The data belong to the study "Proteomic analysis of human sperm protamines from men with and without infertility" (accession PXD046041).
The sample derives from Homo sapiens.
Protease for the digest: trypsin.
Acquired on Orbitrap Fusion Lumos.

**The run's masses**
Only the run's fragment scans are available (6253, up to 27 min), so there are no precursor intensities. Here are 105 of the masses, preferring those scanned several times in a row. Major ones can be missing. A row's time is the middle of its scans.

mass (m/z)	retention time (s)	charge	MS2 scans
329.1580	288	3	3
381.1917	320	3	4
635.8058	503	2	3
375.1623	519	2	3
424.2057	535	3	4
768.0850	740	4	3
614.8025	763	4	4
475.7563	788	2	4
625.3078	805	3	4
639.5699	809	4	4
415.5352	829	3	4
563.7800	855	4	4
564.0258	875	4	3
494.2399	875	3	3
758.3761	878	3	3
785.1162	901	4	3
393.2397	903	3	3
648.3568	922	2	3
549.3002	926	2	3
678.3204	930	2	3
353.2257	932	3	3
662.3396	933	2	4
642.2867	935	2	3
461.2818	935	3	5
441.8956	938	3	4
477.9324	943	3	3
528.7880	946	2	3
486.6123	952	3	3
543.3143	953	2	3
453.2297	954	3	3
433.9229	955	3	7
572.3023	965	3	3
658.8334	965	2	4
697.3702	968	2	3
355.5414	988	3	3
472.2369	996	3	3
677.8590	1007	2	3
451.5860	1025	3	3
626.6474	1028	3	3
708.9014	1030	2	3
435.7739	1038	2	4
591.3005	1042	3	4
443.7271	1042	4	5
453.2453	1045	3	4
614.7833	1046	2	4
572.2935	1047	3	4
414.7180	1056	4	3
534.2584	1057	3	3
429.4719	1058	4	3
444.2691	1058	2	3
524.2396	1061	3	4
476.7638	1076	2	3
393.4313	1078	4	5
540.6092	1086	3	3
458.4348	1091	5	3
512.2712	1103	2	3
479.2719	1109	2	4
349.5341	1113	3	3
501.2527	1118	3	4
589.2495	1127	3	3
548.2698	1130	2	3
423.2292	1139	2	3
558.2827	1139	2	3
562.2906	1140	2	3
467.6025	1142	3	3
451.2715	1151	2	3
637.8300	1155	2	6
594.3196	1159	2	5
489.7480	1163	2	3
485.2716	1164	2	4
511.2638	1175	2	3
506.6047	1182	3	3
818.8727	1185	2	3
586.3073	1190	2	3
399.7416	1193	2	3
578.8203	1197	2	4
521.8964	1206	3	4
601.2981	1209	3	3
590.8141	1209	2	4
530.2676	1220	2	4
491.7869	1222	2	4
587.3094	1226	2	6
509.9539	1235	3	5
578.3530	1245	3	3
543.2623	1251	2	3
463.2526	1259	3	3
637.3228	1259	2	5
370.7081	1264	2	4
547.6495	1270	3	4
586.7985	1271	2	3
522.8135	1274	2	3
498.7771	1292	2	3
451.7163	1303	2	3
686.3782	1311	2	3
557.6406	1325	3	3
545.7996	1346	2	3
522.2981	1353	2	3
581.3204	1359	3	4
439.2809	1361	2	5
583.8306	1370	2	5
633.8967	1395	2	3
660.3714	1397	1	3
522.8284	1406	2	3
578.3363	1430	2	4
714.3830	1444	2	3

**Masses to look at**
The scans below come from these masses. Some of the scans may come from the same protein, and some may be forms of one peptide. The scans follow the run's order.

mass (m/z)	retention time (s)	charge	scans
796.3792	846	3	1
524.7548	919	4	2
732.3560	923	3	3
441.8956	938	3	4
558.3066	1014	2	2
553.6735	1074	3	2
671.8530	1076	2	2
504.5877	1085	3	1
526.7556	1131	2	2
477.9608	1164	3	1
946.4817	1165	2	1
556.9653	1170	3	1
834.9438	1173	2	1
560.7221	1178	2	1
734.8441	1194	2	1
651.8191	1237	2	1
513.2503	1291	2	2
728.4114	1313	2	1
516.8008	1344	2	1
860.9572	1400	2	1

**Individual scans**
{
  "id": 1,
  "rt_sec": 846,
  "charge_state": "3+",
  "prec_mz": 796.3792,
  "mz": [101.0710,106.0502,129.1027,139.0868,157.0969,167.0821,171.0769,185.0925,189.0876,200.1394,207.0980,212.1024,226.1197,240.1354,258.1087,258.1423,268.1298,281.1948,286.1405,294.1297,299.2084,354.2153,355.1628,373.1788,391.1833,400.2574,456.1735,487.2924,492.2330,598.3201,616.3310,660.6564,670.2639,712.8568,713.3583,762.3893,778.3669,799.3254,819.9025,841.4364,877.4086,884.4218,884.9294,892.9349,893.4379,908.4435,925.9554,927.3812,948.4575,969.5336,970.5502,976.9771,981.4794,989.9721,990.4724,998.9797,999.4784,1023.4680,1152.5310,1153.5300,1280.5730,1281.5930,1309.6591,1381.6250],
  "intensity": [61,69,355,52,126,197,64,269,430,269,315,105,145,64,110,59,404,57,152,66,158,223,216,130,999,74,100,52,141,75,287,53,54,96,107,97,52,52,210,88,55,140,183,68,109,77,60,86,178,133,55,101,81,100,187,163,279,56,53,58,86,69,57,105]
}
Candidate: AKVTSEPQKPNEDVDEQTPSTS [99%]
Protein: Uncharacterized protein CXorf51A (CXorf51A, A0A1B0GTR3)
Peak assignments: 101.0710 -> Q immonium; 106.0502 -> y1; 157.0969 -> internal PS-CO; 167.0821 -> internal PS-H2O; 185.0925 -> internal PS; 189.0876 -> y2-H2O; 200.1394 -> b2; 207.0980 -> y2; 212.1024 -> internal PN; 226.1197 -> internal PQ; 258.1087 -> internal EQ; 268.1298 -> internal TPS-H2O; 281.1948 -> b3-H2O; 286.1405 -> internal TPS; 294.1297 -> y3; 299.2084 -> b3; 354.2153 -> internal PQK; 355.1628 -> internal EPQ; 391.1833 -> y4; 400.2574 -> b4; 456.1735 -> internal PNED; 487.2924 -> b5; 492.2330 -> y5; 598.3201 -> b6-H2O; 616.3310 -> b6; 712.8568 -> b13 2+; 713.3583 -> b13 2+ M+1; 762.3893 -> b14 2+; 819.9025 -> b15 2+; 841.4364 -> b8; 877.4086 -> y16-H2O 2+; 884.4218 -> b16 2+; 884.9294 -> b16 2+ M+1; 948.4575 -> b17 2+; 969.5336 -> b9; 989.9721 -> b18-H2O 2+; 990.4724 -> b18-NH3 2+; 998.9797 -> b18 2+; 999.4784 -> b18 2+ M+1

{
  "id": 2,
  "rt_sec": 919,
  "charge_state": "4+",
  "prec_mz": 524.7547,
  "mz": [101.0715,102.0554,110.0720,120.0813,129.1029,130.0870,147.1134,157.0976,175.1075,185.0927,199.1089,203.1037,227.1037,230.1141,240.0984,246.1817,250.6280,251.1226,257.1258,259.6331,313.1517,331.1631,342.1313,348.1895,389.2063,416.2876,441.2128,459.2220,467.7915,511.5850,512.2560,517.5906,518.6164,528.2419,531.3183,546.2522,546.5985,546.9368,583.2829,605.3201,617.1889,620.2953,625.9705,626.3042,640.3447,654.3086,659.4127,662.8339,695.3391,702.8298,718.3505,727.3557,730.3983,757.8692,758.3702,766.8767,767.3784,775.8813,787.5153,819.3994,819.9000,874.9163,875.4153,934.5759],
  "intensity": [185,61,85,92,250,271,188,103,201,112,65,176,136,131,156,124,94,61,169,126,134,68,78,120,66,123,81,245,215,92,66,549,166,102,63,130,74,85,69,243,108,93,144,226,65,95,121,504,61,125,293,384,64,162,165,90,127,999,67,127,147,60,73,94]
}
Candidate: TTQQSPEDC[+57.0215]DFKKDGLVK [99%]
Protein: Cathelicidin antimicrobial peptide (CAMP, P49913)
Peak assignments: 101.0715 -> Q immonium; 102.0554 -> E immonium; 120.0813 -> F immonium; 129.1029 -> y1-H2O; 130.0870 -> y1-NH3; 147.1134 -> y1; 175.1075 -> a2; 185.0927 -> b2-H2O; 199.1089 -> internal PE-CO; 203.1037 -> b2; 227.1037 -> internal PE; 230.1141 -> internal TQ; 246.1817 -> y2; 257.1258 -> internal QQ; 313.1517 -> b3-H2O; 331.1631 -> b3; 342.1313 -> internal PED; 416.2876 -> y4; 441.2128 -> b4-H2O; 459.2220 -> b4; 467.7915 -> y8 2+; 517.5906 -> y13 3+; 528.2419 -> b5-H2O; 531.3183 -> y5; 546.2522 -> b5; 546.5985 -> y14 3+; 546.9368 -> y14 3+ M+1; 605.3201 -> y10 2+; 617.1889 -> internal PEDC[+57.0215]D; 659.4127 -> y6; 662.8339 -> y11 2+; 718.3505 -> y12-H2O 2+; 727.3557 -> y12 2+; 766.8767 -> y13-H2O 2+; 767.3784 -> y13-H2O 2+ M+1; 775.8813 -> y13 2+; 819.3994 -> y14 2+; 819.9000 -> y14 2+ M+1; 874.9163 -> y15-NH3 2+; 875.4153 -> y15-NH3 2+ M+1; 934.5759 -> y8

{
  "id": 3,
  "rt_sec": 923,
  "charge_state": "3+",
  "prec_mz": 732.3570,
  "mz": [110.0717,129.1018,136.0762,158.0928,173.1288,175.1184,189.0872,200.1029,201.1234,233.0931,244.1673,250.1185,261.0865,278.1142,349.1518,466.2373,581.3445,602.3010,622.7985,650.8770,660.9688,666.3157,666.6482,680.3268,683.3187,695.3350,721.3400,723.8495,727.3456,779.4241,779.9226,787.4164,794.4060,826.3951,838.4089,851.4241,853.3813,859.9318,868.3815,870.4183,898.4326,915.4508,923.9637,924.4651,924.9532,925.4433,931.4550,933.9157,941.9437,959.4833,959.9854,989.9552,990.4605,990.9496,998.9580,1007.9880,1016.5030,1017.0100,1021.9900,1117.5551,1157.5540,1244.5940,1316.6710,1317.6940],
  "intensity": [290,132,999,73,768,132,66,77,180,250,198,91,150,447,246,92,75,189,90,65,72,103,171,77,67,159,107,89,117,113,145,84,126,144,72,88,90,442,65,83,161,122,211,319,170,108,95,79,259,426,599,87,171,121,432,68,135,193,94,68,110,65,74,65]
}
Candidate: YNAQC[+57.0215]Q[+0.9840]ETIRVTKPC[+57.0215]TPK [85%] / something else [15%]
Protein: Midkine (MDK, P21741)
Peak assignments: 129.1018 -> y1-H2O; 136.0762 -> Y immonium; 244.1673 -> y2; 250.1185 -> a2; 261.0865 -> b2-NH3; 278.1142 -> b2; 349.1518 -> b3; 602.3010 -> y5; 650.8770 -> y11 2+; 779.9226 -> y13 2+; 851.4241 -> y14-NH3 2+; 859.9318 -> y14 2+; 915.4508 -> y15-NH3 2+; 923.9637 -> y15 2+; 924.4651 -> y15 2+ M+1; 959.4833 -> y16 2+; 959.9854 -> y16 2+ M+1; 1007.9880 -> y17-NH3 2+; 1016.5030 -> y17 2+; 1017.0100 -> y17 2+ M+1

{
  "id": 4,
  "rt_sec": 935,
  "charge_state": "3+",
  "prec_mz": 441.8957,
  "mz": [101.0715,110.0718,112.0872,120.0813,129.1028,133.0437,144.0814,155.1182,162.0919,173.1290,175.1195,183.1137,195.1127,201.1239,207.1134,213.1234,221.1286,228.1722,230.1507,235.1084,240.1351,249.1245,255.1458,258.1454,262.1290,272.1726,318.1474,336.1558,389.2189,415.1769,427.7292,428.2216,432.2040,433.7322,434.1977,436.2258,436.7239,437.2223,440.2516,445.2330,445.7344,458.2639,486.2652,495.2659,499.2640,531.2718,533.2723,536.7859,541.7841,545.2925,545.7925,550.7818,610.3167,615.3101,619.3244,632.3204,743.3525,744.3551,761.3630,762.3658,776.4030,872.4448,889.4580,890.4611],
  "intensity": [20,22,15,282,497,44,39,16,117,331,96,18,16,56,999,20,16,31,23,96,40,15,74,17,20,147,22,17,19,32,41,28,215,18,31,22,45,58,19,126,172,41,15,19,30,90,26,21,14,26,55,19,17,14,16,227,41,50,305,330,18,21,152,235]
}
Candidate: SFTVKETVC[+57.0215]PR [99%]
Protein: Cathelicidin antimicrobial peptide (CAMP, P49913)
Peak assignments: 112.0872 -> R-NH3 immonium; 120.0813 -> F immonium; 133.0437 -> C(cam) immonium; 173.1290 -> internal TV-CO; 175.1195 -> y1; 183.1137 -> internal TV-H2O; 201.1239 -> internal TV; 207.1134 -> a2; 221.1286 -> internal FT-CO; 228.1722 -> internal VK; 230.1507 -> internal KE-CO; 235.1084 -> b2; 240.1351 -> internal KE-H2O; 249.1245 -> internal FT; 255.1458 -> y2-NH3; 258.1454 -> internal KE; 272.1726 -> y2; 318.1474 -> b3-H2O; 336.1558 -> b3; 415.1769 -> y3-NH3; 432.2040 -> y3; 436.2258 -> precursor-NH3 3+; 436.7239 -> y7-NH3 2+; 445.2330 -> y7 2+; 458.2639 -> internal TVKE; 531.2718 -> y4; 545.2925 -> y9 2+; 610.3167 -> y10-NH3 2+; 632.3204 -> y5; 743.3525 -> y6-H2O; 761.3630 -> y6; 889.4580 -> y7

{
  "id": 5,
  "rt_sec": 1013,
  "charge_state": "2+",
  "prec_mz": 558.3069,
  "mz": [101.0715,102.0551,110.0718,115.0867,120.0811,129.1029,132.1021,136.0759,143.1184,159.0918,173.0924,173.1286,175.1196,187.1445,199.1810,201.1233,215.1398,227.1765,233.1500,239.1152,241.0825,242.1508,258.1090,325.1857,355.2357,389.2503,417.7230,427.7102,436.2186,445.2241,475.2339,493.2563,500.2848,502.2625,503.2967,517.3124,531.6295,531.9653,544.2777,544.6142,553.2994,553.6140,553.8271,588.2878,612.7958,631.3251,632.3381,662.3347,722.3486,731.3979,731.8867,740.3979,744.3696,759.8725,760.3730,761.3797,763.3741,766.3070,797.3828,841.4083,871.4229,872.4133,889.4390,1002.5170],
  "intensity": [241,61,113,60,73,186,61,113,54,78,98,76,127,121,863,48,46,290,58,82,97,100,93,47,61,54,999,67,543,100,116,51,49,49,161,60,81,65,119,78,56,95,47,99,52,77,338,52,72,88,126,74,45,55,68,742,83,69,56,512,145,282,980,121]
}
Candidate: LLQEENRTL [99%]
Protein: Protein chibby homolog 2 (CBY2, Q8NA61)
Peak assignments: 101.0715 -> Q immonium; 102.0551 -> E immonium; 132.1021 -> y1; 199.1810 -> a2; 215.1398 -> y2-H2O; 227.1765 -> b2; 233.1500 -> y2; 242.1508 -> internal LQ; 258.1090 -> internal QE; 355.2357 -> b3; 389.2503 -> y3; 436.2186 -> y7-H2O 2+; 445.2241 -> y7 2+; 493.2563 -> y8-NH3 2+; 503.2967 -> y4; 632.3381 -> y5; 761.3797 -> y6; 871.4229 -> y7-H2O; 872.4133 -> y7-NH3; 889.4390 -> y7; 1002.5170 -> y8

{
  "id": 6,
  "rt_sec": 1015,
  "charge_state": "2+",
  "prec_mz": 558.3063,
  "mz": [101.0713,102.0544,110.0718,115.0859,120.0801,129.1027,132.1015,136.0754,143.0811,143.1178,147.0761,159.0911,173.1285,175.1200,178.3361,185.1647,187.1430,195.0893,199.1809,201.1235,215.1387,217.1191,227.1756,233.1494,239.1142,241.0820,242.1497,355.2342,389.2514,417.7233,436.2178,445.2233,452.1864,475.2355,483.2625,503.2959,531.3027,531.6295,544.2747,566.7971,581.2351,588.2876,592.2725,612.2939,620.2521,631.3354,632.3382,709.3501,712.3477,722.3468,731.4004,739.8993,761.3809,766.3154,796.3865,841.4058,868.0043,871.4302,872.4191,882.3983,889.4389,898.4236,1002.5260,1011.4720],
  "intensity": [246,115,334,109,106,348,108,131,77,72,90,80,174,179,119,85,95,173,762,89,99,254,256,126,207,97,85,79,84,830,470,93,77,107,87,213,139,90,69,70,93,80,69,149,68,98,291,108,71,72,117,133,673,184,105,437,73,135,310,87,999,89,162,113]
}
Same precursor as scan 5 and at about the same time. Recurring here: scan 5's y2, y3, y4, y5, y6, y7, y7 2+ and y8.
Candidate: LLQEENRTL [99%]
Protein: Protein chibby homolog 2 (CBY2, Q8NA61)
Peak assignments: 101.0713 -> Q immonium; 102.0544 -> E immonium; 132.1015 -> y1; 199.1809 -> a2; 215.1387 -> y2-H2O; 227.1756 -> b2; 233.1494 -> y2; 242.1497 -> internal LQ; 355.2342 -> b3; 389.2514 -> y3; 436.2178 -> y7-H2O 2+; 445.2233 -> y7 2+; 503.2959 -> y4; 632.3382 -> y5; 709.3501 -> b6-H2O; 761.3809 -> y6; 871.4302 -> y7-H2O; 872.4191 -> y7-NH3; 889.4389 -> y7; 1002.5260 -> y8

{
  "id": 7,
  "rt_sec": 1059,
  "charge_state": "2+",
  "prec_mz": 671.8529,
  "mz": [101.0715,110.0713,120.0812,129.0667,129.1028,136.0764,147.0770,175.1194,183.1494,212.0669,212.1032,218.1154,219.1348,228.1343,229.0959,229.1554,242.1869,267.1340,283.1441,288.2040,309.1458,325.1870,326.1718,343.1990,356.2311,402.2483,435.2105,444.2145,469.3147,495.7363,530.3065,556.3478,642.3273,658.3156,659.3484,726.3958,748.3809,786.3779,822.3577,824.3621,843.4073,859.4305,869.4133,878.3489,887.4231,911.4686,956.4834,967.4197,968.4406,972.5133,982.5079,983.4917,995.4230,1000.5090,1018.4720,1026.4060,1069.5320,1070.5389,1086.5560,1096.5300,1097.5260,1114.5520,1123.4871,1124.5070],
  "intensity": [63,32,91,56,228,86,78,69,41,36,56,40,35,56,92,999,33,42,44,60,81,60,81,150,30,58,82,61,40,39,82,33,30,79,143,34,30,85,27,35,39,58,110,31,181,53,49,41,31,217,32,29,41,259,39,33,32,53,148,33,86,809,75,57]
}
Candidate: VRDGTEQTINPI [99%]
Protein: Probable inactive serine protease 37 (PRSS37, A4D1T9)
Peak assignments: 101.0715 -> Q immonium; 212.1032 -> internal NP; 228.1343 -> internal IN; 229.1554 -> y2; 325.1870 -> y3-H2O; 326.1718 -> y3-NH3; 343.1990 -> y3; 435.2105 -> b8-H2O 2+; 444.2145 -> b8 2+; 658.3156 -> b6; 786.3779 -> b7; 859.4305 -> a8; 869.4133 -> b8-H2O; 887.4231 -> b8; 972.5133 -> y9; 982.5079 -> b9-H2O; 983.4917 -> b9-NH3; 1000.5090 -> b9; 1086.5560 -> a10; 1096.5300 -> b10-H2O; 1097.5260 -> b10-NH3; 1114.5520 -> b10

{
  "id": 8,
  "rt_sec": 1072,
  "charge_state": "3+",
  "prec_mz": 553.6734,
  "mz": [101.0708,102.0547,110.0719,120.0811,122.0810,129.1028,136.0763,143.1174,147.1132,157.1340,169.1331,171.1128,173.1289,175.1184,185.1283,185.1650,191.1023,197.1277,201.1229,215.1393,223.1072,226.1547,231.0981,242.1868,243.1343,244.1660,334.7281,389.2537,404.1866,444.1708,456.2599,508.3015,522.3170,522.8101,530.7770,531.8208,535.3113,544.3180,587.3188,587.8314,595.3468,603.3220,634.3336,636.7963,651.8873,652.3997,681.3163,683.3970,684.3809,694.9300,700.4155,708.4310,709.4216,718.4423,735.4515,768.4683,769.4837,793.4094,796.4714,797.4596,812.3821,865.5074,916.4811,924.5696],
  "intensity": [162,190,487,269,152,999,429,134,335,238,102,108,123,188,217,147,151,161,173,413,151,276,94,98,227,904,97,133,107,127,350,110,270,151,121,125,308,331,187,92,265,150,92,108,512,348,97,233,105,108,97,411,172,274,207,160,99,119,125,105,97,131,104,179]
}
Candidate: RALDLNLKHQILPK [99%]
Protein: Cytochrome b-c1 complex subunit 7 (UQCRB, P14927)
Peak assignments: 101.0708 -> Q immonium; 110.0719 -> H immonium; 129.1028 -> y1-H2O; 147.1132 -> y1; 226.1547 -> y2-H2O; 244.1660 -> y2; 456.2599 -> b4; 522.3170 -> b9-H2O 2+; 522.8101 -> b9-NH3 2+; 595.3468 -> b10 2+; 651.8873 -> b11 2+; 683.3970 -> b6; 708.4310 -> b12 2+; 735.4515 -> y6; 796.4714 -> b7; 924.5696 -> b8

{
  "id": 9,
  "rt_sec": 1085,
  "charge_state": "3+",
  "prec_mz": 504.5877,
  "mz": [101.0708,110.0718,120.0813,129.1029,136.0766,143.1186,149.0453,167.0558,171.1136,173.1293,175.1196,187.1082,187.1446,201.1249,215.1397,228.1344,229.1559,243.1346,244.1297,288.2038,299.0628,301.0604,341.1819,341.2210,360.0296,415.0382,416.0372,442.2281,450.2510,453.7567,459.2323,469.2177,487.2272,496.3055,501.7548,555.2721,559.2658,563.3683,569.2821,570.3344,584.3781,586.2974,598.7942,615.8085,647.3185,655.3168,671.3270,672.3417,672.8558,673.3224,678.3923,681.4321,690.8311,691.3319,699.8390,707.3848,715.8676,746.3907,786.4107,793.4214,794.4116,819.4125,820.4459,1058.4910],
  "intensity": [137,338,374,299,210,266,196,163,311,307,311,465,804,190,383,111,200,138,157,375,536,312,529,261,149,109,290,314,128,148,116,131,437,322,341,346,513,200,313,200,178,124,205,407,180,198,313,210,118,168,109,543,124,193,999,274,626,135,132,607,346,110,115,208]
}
Candidate: LGGFSDDLHKTPGPA [99%]
Protein: Ciliary microtubule associated protein 1A (CIMAP1A, Q96PU9)
Peak assignments: 110.0718 -> H immonium; 120.0813 -> F immonium; 143.1186 -> a2; 171.1136 -> b2; 187.1082 -> y2; 228.1344 -> b3; 244.1297 -> y3; 341.1819 -> y4; 442.2281 -> y5; 569.2821 -> y11 2+; 586.2974 -> b11 2+; 671.3270 -> y13 2+; 690.8311 -> y14-H2O 2+; 691.3319 -> y14-NH3 2+; 699.8390 -> y14 2+; 707.3848 -> y7

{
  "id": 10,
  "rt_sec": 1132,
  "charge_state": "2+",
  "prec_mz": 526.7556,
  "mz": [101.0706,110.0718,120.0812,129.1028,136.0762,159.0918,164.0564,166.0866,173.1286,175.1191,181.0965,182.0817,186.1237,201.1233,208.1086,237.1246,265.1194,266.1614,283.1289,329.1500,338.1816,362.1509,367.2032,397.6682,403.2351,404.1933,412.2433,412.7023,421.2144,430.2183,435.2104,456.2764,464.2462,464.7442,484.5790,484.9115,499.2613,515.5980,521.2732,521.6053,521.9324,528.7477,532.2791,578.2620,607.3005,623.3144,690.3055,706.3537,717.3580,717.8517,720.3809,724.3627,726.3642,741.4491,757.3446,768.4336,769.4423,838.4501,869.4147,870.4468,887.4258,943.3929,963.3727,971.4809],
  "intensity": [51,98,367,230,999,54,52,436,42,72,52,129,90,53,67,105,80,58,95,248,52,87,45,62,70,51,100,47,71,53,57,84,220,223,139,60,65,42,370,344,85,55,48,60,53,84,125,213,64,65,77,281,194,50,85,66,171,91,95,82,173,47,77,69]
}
Candidate: KHDELTYF [95%]
Protein: Cystatin-B (CSTB, P04080)
Peak assignments: 110.0718 -> H immonium; 120.0812 -> F immonium; 136.0762 -> Y immonium; 166.0866 -> y1; 266.1614 -> b2; 329.1500 -> y2; 435.2104 -> b7-H2O 2+; 623.3144 -> b5; 706.3537 -> b6-H2O; 724.3627 -> b6; 869.4147 -> b7-H2O; 887.4258 -> b7

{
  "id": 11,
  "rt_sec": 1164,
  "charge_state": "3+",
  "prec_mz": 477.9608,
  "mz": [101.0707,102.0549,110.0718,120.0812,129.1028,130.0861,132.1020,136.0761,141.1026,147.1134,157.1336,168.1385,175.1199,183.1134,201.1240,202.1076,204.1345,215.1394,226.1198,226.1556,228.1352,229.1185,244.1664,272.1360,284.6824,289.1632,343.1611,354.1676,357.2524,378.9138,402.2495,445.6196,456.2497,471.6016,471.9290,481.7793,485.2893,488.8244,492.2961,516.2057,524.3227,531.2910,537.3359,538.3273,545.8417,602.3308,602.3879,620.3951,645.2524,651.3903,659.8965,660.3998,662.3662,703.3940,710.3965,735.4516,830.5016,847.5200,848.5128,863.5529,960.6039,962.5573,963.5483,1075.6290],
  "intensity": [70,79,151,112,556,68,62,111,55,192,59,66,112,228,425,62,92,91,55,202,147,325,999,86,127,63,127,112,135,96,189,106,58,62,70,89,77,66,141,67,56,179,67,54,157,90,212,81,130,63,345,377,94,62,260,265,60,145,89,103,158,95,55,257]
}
Against scan 8, this peptide measures about 227.14 Da lighter. Shared peaks include scan 8's y1, y2 and y6. Moved by the same mass, divided by the ion's charge: scan 8's b4 to 229.1185 (b2 here), b6 to 456.2497 (b4 here), b10 2+ to 481.7793 (b8 2+ here), b11 2+ to 538.3273 (b9 2+ here).
Candidate: LDLNLKHQILPK [99%]
Protein: Cytochrome b-c1 complex subunit 7 (UQCRB, P14927)
Peak assignments: 101.0707 -> Q immonium; 110.0718 -> H immonium; 129.1028 -> y1-H2O; 130.0861 -> y1-NH3; 147.1134 -> y1; 201.1240 -> a2; 226.1556 -> y2-H2O; 228.1352 -> internal LN; 229.1185 -> b2; 244.1664 -> y2; 343.1611 -> internal DLN; 357.2524 -> y3; 456.2497 -> b4; 481.7793 -> b8 2+; 488.8244 -> y8 2+; 492.2961 -> internal HQIL; 537.3359 -> y9-NH3 2+; 538.3273 -> b9 2+; 545.8417 -> y9 2+; 602.3879 -> y10 2+; 651.3903 -> y11-NH3 2+; 659.8965 -> y11 2+; 660.3998 -> y11 2+ M+1; 735.4516 -> y6; 863.5529 -> y7; 962.5573 -> b8; 1075.6290 -> b9

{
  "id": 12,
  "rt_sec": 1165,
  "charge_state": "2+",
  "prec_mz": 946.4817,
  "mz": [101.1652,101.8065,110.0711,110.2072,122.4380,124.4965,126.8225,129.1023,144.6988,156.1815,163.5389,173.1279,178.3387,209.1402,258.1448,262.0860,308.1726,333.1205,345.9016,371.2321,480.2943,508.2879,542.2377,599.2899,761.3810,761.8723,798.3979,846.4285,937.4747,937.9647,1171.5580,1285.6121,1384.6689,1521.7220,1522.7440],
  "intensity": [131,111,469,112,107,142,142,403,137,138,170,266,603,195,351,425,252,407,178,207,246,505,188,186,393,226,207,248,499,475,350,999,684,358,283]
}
Candidate: SLGLHVNEEEQERPVGV [90%]
Protein: Cilia- and flagella-associated protein 90 (CFAP90, A4QMS7)
Peak assignments: 110.0711 -> H immonium; 173.1279 -> a2; 258.1448 -> b3; 308.1726 -> internal GLH; 371.2321 -> b4; 480.2943 -> a5; 508.2879 -> b5; 761.3810 -> b13 2+; 846.4285 -> y15 2+; 937.4747 -> precursor-H2O 2+; 937.9647 -> precursor-NH3 2+; 1171.5580 -> y10; 1285.6121 -> y11; 1384.6689 -> y12; 1521.7220 -> b13

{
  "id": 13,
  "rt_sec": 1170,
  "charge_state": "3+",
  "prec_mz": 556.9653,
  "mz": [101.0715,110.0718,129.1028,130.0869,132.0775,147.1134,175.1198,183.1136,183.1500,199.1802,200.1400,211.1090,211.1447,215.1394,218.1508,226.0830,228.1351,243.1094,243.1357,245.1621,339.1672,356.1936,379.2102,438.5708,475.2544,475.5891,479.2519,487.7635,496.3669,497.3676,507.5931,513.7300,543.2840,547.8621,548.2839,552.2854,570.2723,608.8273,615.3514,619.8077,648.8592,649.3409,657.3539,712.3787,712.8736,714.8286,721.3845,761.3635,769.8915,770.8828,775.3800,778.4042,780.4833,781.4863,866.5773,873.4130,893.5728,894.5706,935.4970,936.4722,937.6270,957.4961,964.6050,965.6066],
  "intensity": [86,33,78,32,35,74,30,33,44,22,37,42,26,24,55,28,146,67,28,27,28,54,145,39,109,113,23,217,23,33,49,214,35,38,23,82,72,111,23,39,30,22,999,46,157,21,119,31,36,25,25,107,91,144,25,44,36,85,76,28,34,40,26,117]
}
Candidate: INQPIEPLNRDFGR [99%]
Protein: Cilia- and flagella-associated protein 90 (CFAP90, A4QMS7)
Peak assignments: 101.0715 -> Q immonium; 175.1198 -> y1; 183.1500 -> internal PI-CO; 200.1400 -> a2; 211.1090 -> b2-NH3; 211.1447 -> internal PI; 215.1394 -> internal IE-CO; 228.1351 -> b2; 243.1094 -> internal NQ; 243.1357 -> internal IE; 339.1672 -> b3-NH3; 356.1936 -> b3; 379.2102 -> y3; 438.5708 -> y11 3+; 479.2519 -> y8-NH3 2+; 487.7635 -> y8 2+; 543.2840 -> y9-H2O 2+; 552.2854 -> y9 2+; 608.8273 -> y10 2+; 657.3539 -> y11 2+; 712.3787 -> y12-H2O 2+; 712.8736 -> y12-NH3 2+; 721.3845 -> y12 2+; 769.8915 -> y13-NH3 2+; 778.4042 -> y13 2+; 957.4961 -> y8-NH3

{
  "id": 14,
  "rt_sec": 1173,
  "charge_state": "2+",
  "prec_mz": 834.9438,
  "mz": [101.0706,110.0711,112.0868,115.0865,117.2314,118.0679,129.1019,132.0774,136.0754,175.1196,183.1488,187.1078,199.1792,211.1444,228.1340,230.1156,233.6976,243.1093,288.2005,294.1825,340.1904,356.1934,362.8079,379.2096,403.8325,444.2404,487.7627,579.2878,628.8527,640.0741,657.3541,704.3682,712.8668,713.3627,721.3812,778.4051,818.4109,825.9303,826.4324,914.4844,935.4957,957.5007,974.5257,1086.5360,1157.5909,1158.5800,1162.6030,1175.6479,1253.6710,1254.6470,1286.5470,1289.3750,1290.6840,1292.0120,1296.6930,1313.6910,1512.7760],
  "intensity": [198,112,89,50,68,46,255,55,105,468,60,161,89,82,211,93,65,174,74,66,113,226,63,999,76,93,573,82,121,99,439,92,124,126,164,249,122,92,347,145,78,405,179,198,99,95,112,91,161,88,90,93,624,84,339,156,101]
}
The same neutral mass as scan 13, in a different charge state and at about the same time. Shared peaks include scan 13's b2, b3, y1, y3, y8 2+, y11 2+, y12 2+ and y13 2+.
Candidate: INQPIEPLNRDFGR [99%]
Protein: Cilia- and flagella-associated protein 90 (CFAP90, A4QMS7)
Peak assignments: 101.0706 -> Q immonium; 112.0868 -> R-NH3 immonium; 175.1196 -> y1; 183.1488 -> internal PI-CO; 211.1444 -> internal PI; 228.1340 -> b2; 243.1093 -> internal NQ; 356.1934 -> b3; 379.2096 -> y3; 487.7627 -> y8 2+; 657.3541 -> y11 2+; 712.8668 -> y12-NH3 2+; 713.3627 -> y12-NH3 2+ M+1; 721.3812 -> y12 2+; 778.4051 -> y13 2+; 825.9303 -> precursor-H2O 2+; 826.4324 -> precursor-NH3 2+; 957.5007 -> y8-NH3; 974.5257 -> y8; 1086.5360 -> y9-NH3; 1175.6479 -> b10; 1290.6840 -> b11; 1313.6910 -> y11

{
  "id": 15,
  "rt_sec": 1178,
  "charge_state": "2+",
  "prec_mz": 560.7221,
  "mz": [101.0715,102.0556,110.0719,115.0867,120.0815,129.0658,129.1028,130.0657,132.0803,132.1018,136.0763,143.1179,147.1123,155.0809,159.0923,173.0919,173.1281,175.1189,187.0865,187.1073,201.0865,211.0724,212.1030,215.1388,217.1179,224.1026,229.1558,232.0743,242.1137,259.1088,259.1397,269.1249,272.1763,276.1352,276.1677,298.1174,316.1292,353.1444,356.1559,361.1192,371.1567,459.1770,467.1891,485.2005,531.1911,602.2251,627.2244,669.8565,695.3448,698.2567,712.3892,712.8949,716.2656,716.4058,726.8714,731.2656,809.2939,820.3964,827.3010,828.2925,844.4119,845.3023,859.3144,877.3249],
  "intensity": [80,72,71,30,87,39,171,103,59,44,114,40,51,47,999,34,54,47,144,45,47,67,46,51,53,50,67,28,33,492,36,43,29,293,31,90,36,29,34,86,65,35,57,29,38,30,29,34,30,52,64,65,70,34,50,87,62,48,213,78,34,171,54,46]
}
Candidate: GGPGSEC[+57.0215]AEWA [99%]
Protein: Midkine (MDK, P21741)
Peak assignments: 102.0556 -> E immonium; 159.0923 -> W immonium; 212.1030 -> b3; 224.1026 -> internal PGS-H2O; 242.1137 -> internal PGS; 269.1249 -> b4; 276.1352 -> y2; 356.1559 -> b5; 361.1192 -> internal EC[+57.0215]A; 371.1567 -> internal PGSE; 467.1891 -> b6-H2O; 485.2005 -> b6; 602.2251 -> internal PGSEC[+57.0215]A; 627.2244 -> b7-H2O; 698.2567 -> b8-H2O; 716.2656 -> b8; 827.3010 -> b9-H2O; 845.3023 -> b9

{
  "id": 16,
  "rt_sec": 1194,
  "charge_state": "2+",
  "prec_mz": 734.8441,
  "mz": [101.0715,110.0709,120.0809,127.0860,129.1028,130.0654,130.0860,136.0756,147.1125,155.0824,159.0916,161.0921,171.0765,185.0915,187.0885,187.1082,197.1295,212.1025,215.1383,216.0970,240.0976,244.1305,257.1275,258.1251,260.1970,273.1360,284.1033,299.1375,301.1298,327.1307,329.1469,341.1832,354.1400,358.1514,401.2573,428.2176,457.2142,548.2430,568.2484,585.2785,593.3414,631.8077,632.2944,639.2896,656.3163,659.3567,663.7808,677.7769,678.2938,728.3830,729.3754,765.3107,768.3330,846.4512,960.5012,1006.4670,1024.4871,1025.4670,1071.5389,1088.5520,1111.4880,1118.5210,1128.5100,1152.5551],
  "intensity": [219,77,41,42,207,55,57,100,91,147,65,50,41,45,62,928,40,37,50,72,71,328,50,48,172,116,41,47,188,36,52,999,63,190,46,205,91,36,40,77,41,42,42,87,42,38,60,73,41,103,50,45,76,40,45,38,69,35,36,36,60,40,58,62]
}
Candidate: NWGVQAEQQSPGPA [99%]
Protein: Ciliary microtubule associated protein 1B (CIMAP1B, A8MYP8)
Peak assignments: 101.0715 -> Q immonium; 127.0860 -> internal PG-CO; 155.0824 -> internal PG; 159.0916 -> W immonium; 185.0915 -> internal SP; 187.1082 -> y2; 216.0970 -> internal QS; 244.1305 -> y3; 257.1275 -> internal QQ; 273.1360 -> a2; 284.1033 -> b2-NH3; 301.1298 -> b2; 329.1469 -> internal QAE; 341.1832 -> y4; 358.1514 -> b3; 428.2176 -> y5; 568.2484 -> b5-NH3; 585.2785 -> b5; 639.2896 -> b6-NH3; 656.3163 -> b6; 768.3330 -> b7-NH3; 1111.4880 -> b10-NH3; 1128.5100 -> b10

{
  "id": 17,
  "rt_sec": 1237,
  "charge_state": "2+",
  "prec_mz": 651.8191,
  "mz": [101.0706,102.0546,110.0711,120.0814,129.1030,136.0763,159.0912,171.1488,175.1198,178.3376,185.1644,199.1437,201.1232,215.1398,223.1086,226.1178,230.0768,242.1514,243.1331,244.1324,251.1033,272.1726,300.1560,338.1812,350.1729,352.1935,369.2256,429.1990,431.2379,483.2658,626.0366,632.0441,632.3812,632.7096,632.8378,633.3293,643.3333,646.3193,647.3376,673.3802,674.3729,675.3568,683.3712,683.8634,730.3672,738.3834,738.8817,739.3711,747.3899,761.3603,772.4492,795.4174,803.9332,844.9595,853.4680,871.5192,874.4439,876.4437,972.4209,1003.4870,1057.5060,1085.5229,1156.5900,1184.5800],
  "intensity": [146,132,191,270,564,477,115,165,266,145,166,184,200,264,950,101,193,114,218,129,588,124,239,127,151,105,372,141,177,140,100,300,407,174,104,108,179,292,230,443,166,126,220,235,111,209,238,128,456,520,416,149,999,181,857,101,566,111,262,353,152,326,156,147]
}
Candidate: ADLELDYNPPR [99%]
Protein: Protein chibby homolog 2 (CBY2, Q8NA61)
Peak assignments: 102.0546 -> E immonium; 136.0763 -> Y immonium; 175.1198 -> y1; 272.1726 -> y2; 300.1560 -> b3; 369.2256 -> y3; 429.1990 -> b4; 483.2658 -> y4; 761.3603 -> y6; 874.4439 -> y7; 1003.4870 -> y8

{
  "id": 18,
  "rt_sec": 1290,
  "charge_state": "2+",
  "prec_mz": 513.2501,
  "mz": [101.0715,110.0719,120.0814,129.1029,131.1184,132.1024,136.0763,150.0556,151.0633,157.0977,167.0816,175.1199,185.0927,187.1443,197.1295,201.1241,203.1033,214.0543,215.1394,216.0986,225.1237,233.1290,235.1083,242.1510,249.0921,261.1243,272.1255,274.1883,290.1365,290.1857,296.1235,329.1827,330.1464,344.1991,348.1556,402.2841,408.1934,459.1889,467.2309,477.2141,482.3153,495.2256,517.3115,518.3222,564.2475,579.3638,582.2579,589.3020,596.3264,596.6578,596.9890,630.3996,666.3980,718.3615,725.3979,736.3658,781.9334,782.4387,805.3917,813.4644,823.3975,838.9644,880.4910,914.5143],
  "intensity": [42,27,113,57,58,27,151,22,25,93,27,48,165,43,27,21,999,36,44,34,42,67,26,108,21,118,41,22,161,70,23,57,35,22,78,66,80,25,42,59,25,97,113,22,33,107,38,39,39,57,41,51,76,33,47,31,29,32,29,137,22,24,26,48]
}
Candidate: LQSPYFSPS [99%]
Protein: Protein chibby homolog 2 (CBY2, Q8NA61)
Peak assignments: 101.0715 -> Q immonium; 120.0814 -> F immonium; 136.0763 -> Y immonium; 185.0927 -> y2-H2O; 203.1033 -> y2; 216.0986 -> internal QS; 225.1237 -> b2-NH3; 233.1290 -> internal PY-CO; 235.1083 -> internal FS; 242.1510 -> b2; 261.1243 -> internal PY; 272.1255 -> y3-H2O; 290.1365 -> y3; 329.1827 -> b3; 330.1464 -> internal SPY-H2O; 348.1556 -> internal SPY; 408.1934 -> internal PYF; 495.2256 -> internal SPYF; 582.2579 -> y5-H2O; 589.3020 -> b5; 718.3615 -> b6-H2O; 736.3658 -> b6; 805.3917 -> b7-H2O; 823.3975 -> b7

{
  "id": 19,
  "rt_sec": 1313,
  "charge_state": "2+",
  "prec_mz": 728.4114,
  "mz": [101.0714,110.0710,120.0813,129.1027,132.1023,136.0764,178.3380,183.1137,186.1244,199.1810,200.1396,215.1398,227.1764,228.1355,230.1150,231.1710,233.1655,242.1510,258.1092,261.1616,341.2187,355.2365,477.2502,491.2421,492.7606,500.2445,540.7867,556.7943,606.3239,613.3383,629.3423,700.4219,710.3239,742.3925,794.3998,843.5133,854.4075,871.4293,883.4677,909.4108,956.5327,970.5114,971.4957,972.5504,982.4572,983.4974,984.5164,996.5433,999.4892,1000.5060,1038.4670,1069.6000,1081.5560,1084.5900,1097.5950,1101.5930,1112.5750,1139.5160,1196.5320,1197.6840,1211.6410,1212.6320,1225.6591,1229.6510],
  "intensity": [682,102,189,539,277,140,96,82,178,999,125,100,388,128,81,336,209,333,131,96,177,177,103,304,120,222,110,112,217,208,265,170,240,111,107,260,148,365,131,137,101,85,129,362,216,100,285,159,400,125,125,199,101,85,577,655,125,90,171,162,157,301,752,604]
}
Compared with scan 5, this peptide measures about 340.21 Da heavier. Shared peaks include that scan's b2, b3 and y1. Shifted by that mass: scan 5's y4 to 843.5133 (y7 here), y5 to 972.5504 (y8 here), y6 to 1101.5930 (y9 here), y7 to 1229.6510 (y10 here).
Candidate: LLQEENRTLQVL [99%]
Protein: Protein chibby homolog 2 (CBY2, Q8NA61)
Peak assignments: 101.0714 -> Q immonium; 132.1023 -> y1; 199.1810 -> a2; 200.1396 -> internal QV-CO; 215.1398 -> internal TL; 227.1764 -> b2; 228.1355 -> internal QV; 230.1150 -> internal QE-CO; 231.1710 -> y2; 242.1510 -> internal LQ; 258.1092 -> internal QE; 341.2187 -> y3-H2O; 355.2365 -> b3; 492.7606 -> b8 2+; 540.7867 -> b9-NH3 2+; 606.3239 -> y10-H2O 2+; 613.3383 -> b10 2+; 843.5133 -> y7; 883.4677 -> b7; 972.5504 -> y8; 984.5164 -> b8; 1069.6000 -> a9; 1097.5950 -> b9; 1101.5930 -> y9; 1211.6410 -> y10-H2O; 1212.6320 -> y10-NH3; 1225.6591 -> b10; 1229.6510 -> y10

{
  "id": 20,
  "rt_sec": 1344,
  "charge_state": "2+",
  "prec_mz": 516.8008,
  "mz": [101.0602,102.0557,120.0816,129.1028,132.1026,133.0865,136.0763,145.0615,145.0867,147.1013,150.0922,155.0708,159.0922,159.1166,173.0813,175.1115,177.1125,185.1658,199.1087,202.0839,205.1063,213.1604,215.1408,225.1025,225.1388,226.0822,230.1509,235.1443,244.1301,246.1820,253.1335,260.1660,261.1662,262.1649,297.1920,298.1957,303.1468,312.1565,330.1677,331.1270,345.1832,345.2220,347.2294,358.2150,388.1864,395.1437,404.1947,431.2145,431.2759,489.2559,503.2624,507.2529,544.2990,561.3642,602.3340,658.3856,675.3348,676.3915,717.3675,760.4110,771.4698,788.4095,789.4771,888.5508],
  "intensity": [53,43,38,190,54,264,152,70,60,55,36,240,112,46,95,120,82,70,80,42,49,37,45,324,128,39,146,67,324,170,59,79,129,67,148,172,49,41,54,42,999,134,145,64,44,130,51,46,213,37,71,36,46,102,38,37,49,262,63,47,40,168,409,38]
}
Candidate: SGVLDTLTKV [99%]
Protein: c-Myc-binding protein (MYCBP, Q99417)
Peak assignments: 145.0615 -> b2; 244.1301 -> b3; 246.1820 -> y2; 312.1565 -> internal LDT-H2O; 330.1677 -> internal LDT; 347.2294 -> y3; 431.2145 -> internal DTLT; 561.3642 -> y5; 658.3856 -> y6-H2O; 676.3915 -> y6; 771.4698 -> y7-H2O; 789.4771 -> y7; 888.5508 -> y8

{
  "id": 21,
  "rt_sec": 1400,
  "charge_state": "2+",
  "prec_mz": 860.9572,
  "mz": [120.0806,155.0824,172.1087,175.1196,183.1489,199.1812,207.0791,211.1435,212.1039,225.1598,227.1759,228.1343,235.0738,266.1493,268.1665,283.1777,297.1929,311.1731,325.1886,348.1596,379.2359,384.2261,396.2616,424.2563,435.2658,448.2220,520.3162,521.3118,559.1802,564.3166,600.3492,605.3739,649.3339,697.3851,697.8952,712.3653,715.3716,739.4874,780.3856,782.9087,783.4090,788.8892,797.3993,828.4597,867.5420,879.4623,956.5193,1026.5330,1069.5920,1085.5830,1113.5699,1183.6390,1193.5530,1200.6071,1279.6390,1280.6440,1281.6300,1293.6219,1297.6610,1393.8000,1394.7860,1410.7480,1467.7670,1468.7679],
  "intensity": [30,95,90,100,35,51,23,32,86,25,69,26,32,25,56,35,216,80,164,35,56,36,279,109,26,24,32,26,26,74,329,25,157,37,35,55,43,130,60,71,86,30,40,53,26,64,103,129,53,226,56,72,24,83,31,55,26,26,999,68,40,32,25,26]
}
Candidate: VGPGLPDGC[+57.0215]Q[+0.9840]PLQLLR [80%] / something else [20%]
Protein: Protein chibby homolog 2 (CBY2, Q8NA61), if the peptide is right
Peak assignments: 175.1196 -> y1; 212.1039 -> internal GPG; 268.1665 -> internal PGL; 283.1777 -> a4; 311.1731 -> b4; 325.1886 -> internal GPGL; 396.2616 -> a5; 424.2563 -> b5; 521.3118 -> b6; 559.1802 -> internal PDGC[+57.0215]Q[+0.9840]; 649.3339 -> y11 2+; 739.4874 -> y6; 782.9087 -> y14 2+; 783.4090 -> y14 2+ M+1; 1085.5830 -> y9; 1200.6071 -> y10; 1279.6390 -> y11-H2O; 1280.6440 -> y11-NH3; 1297.6610 -> y11; 1410.7480 -> y12; 1467.7670 -> y13; 1468.7679 -> y13 M+1

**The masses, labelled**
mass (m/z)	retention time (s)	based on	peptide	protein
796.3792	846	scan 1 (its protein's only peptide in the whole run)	AKVTSEPQKPNEDVDEQTPSTS	CXorf51A (rests on one peptide)
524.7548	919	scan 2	TTQQSPEDC[+57.0215]DFKKDGLVK	CAMP
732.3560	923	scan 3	YNAQC[+57.0215]Q[+0.9840]ETIRVTKPC[+57.0215]TPK	MDK
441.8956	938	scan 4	SFTVKETVC[+57.0215]PR	CAMP
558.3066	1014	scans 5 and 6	LLQEENRTL	CBY2
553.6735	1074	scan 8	RALDLNLKHQILPK	UQCRB
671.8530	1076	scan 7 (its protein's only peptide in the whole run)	VRDGTEQTINPI	PRSS37 (rests on one peptide)
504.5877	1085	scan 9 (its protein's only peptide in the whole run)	LGGFSDDLHKTPGPA	CIMAP1A (rests on one peptide)
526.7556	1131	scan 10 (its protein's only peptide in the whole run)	KHDELTYF	CSTB (rests on one peptide)
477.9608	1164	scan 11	LDLNLKHQILPK	UQCRB
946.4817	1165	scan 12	SLGLHVNEEEQERPVGV	CFAP90
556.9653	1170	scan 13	INQPIEPLNRDFGR	CFAP90
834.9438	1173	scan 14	INQPIEPLNRDFGR	CFAP90
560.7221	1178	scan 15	GGPGSEC[+57.0215]AEWA	MDK
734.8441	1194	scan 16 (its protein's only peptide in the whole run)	NWGVQAEQQSPGPA	CIMAP1B (rests on one peptide)
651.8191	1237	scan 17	ADLELDYNPPR	CBY2
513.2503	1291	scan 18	LQSPYFSPS	CBY2
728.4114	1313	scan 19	LLQEENRTLQVL	CBY2
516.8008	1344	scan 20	SGVLDTLTKV	MYCBP
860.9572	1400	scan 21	VGPGLPDGC[+57.0215]Q[+0.9840]PLQLLR (uncertain)	CBY2, if the peptide is right

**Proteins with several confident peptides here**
- Scans 2 and 4: 2 peptides of Cathelicidin antimicrobial peptide (CAMP, P49913). These scans cover residues 78-106 of its 170 residues.
- Scans 3 and 15: 2 peptides of Midkine (MDK, P21741). These scans cover residues 31-41 and 112-129 of its 143 residues.
- Scans 5, 6, 17, 18 and 19: 4 peptides of Protein chibby homolog 2 (CBY2, Q8NA61). These scans cover residues 110-120, 142-150 and 375-386 of its 448 residues. Scan 21 may belong here too.
- Scans 8 and 11: 2 peptides of Cytochrome b-c1 complex subunit 7 (UQCRB, P14927). These scans cover residues 65-78 of its 111 residues.
- Scans 12, 13 and 14: 2 peptides of Cilia- and flagella-associated protein 90 (CFAP90, A4QMS7). These scans cover residues 80-96 and 106-119 of its 147 residues.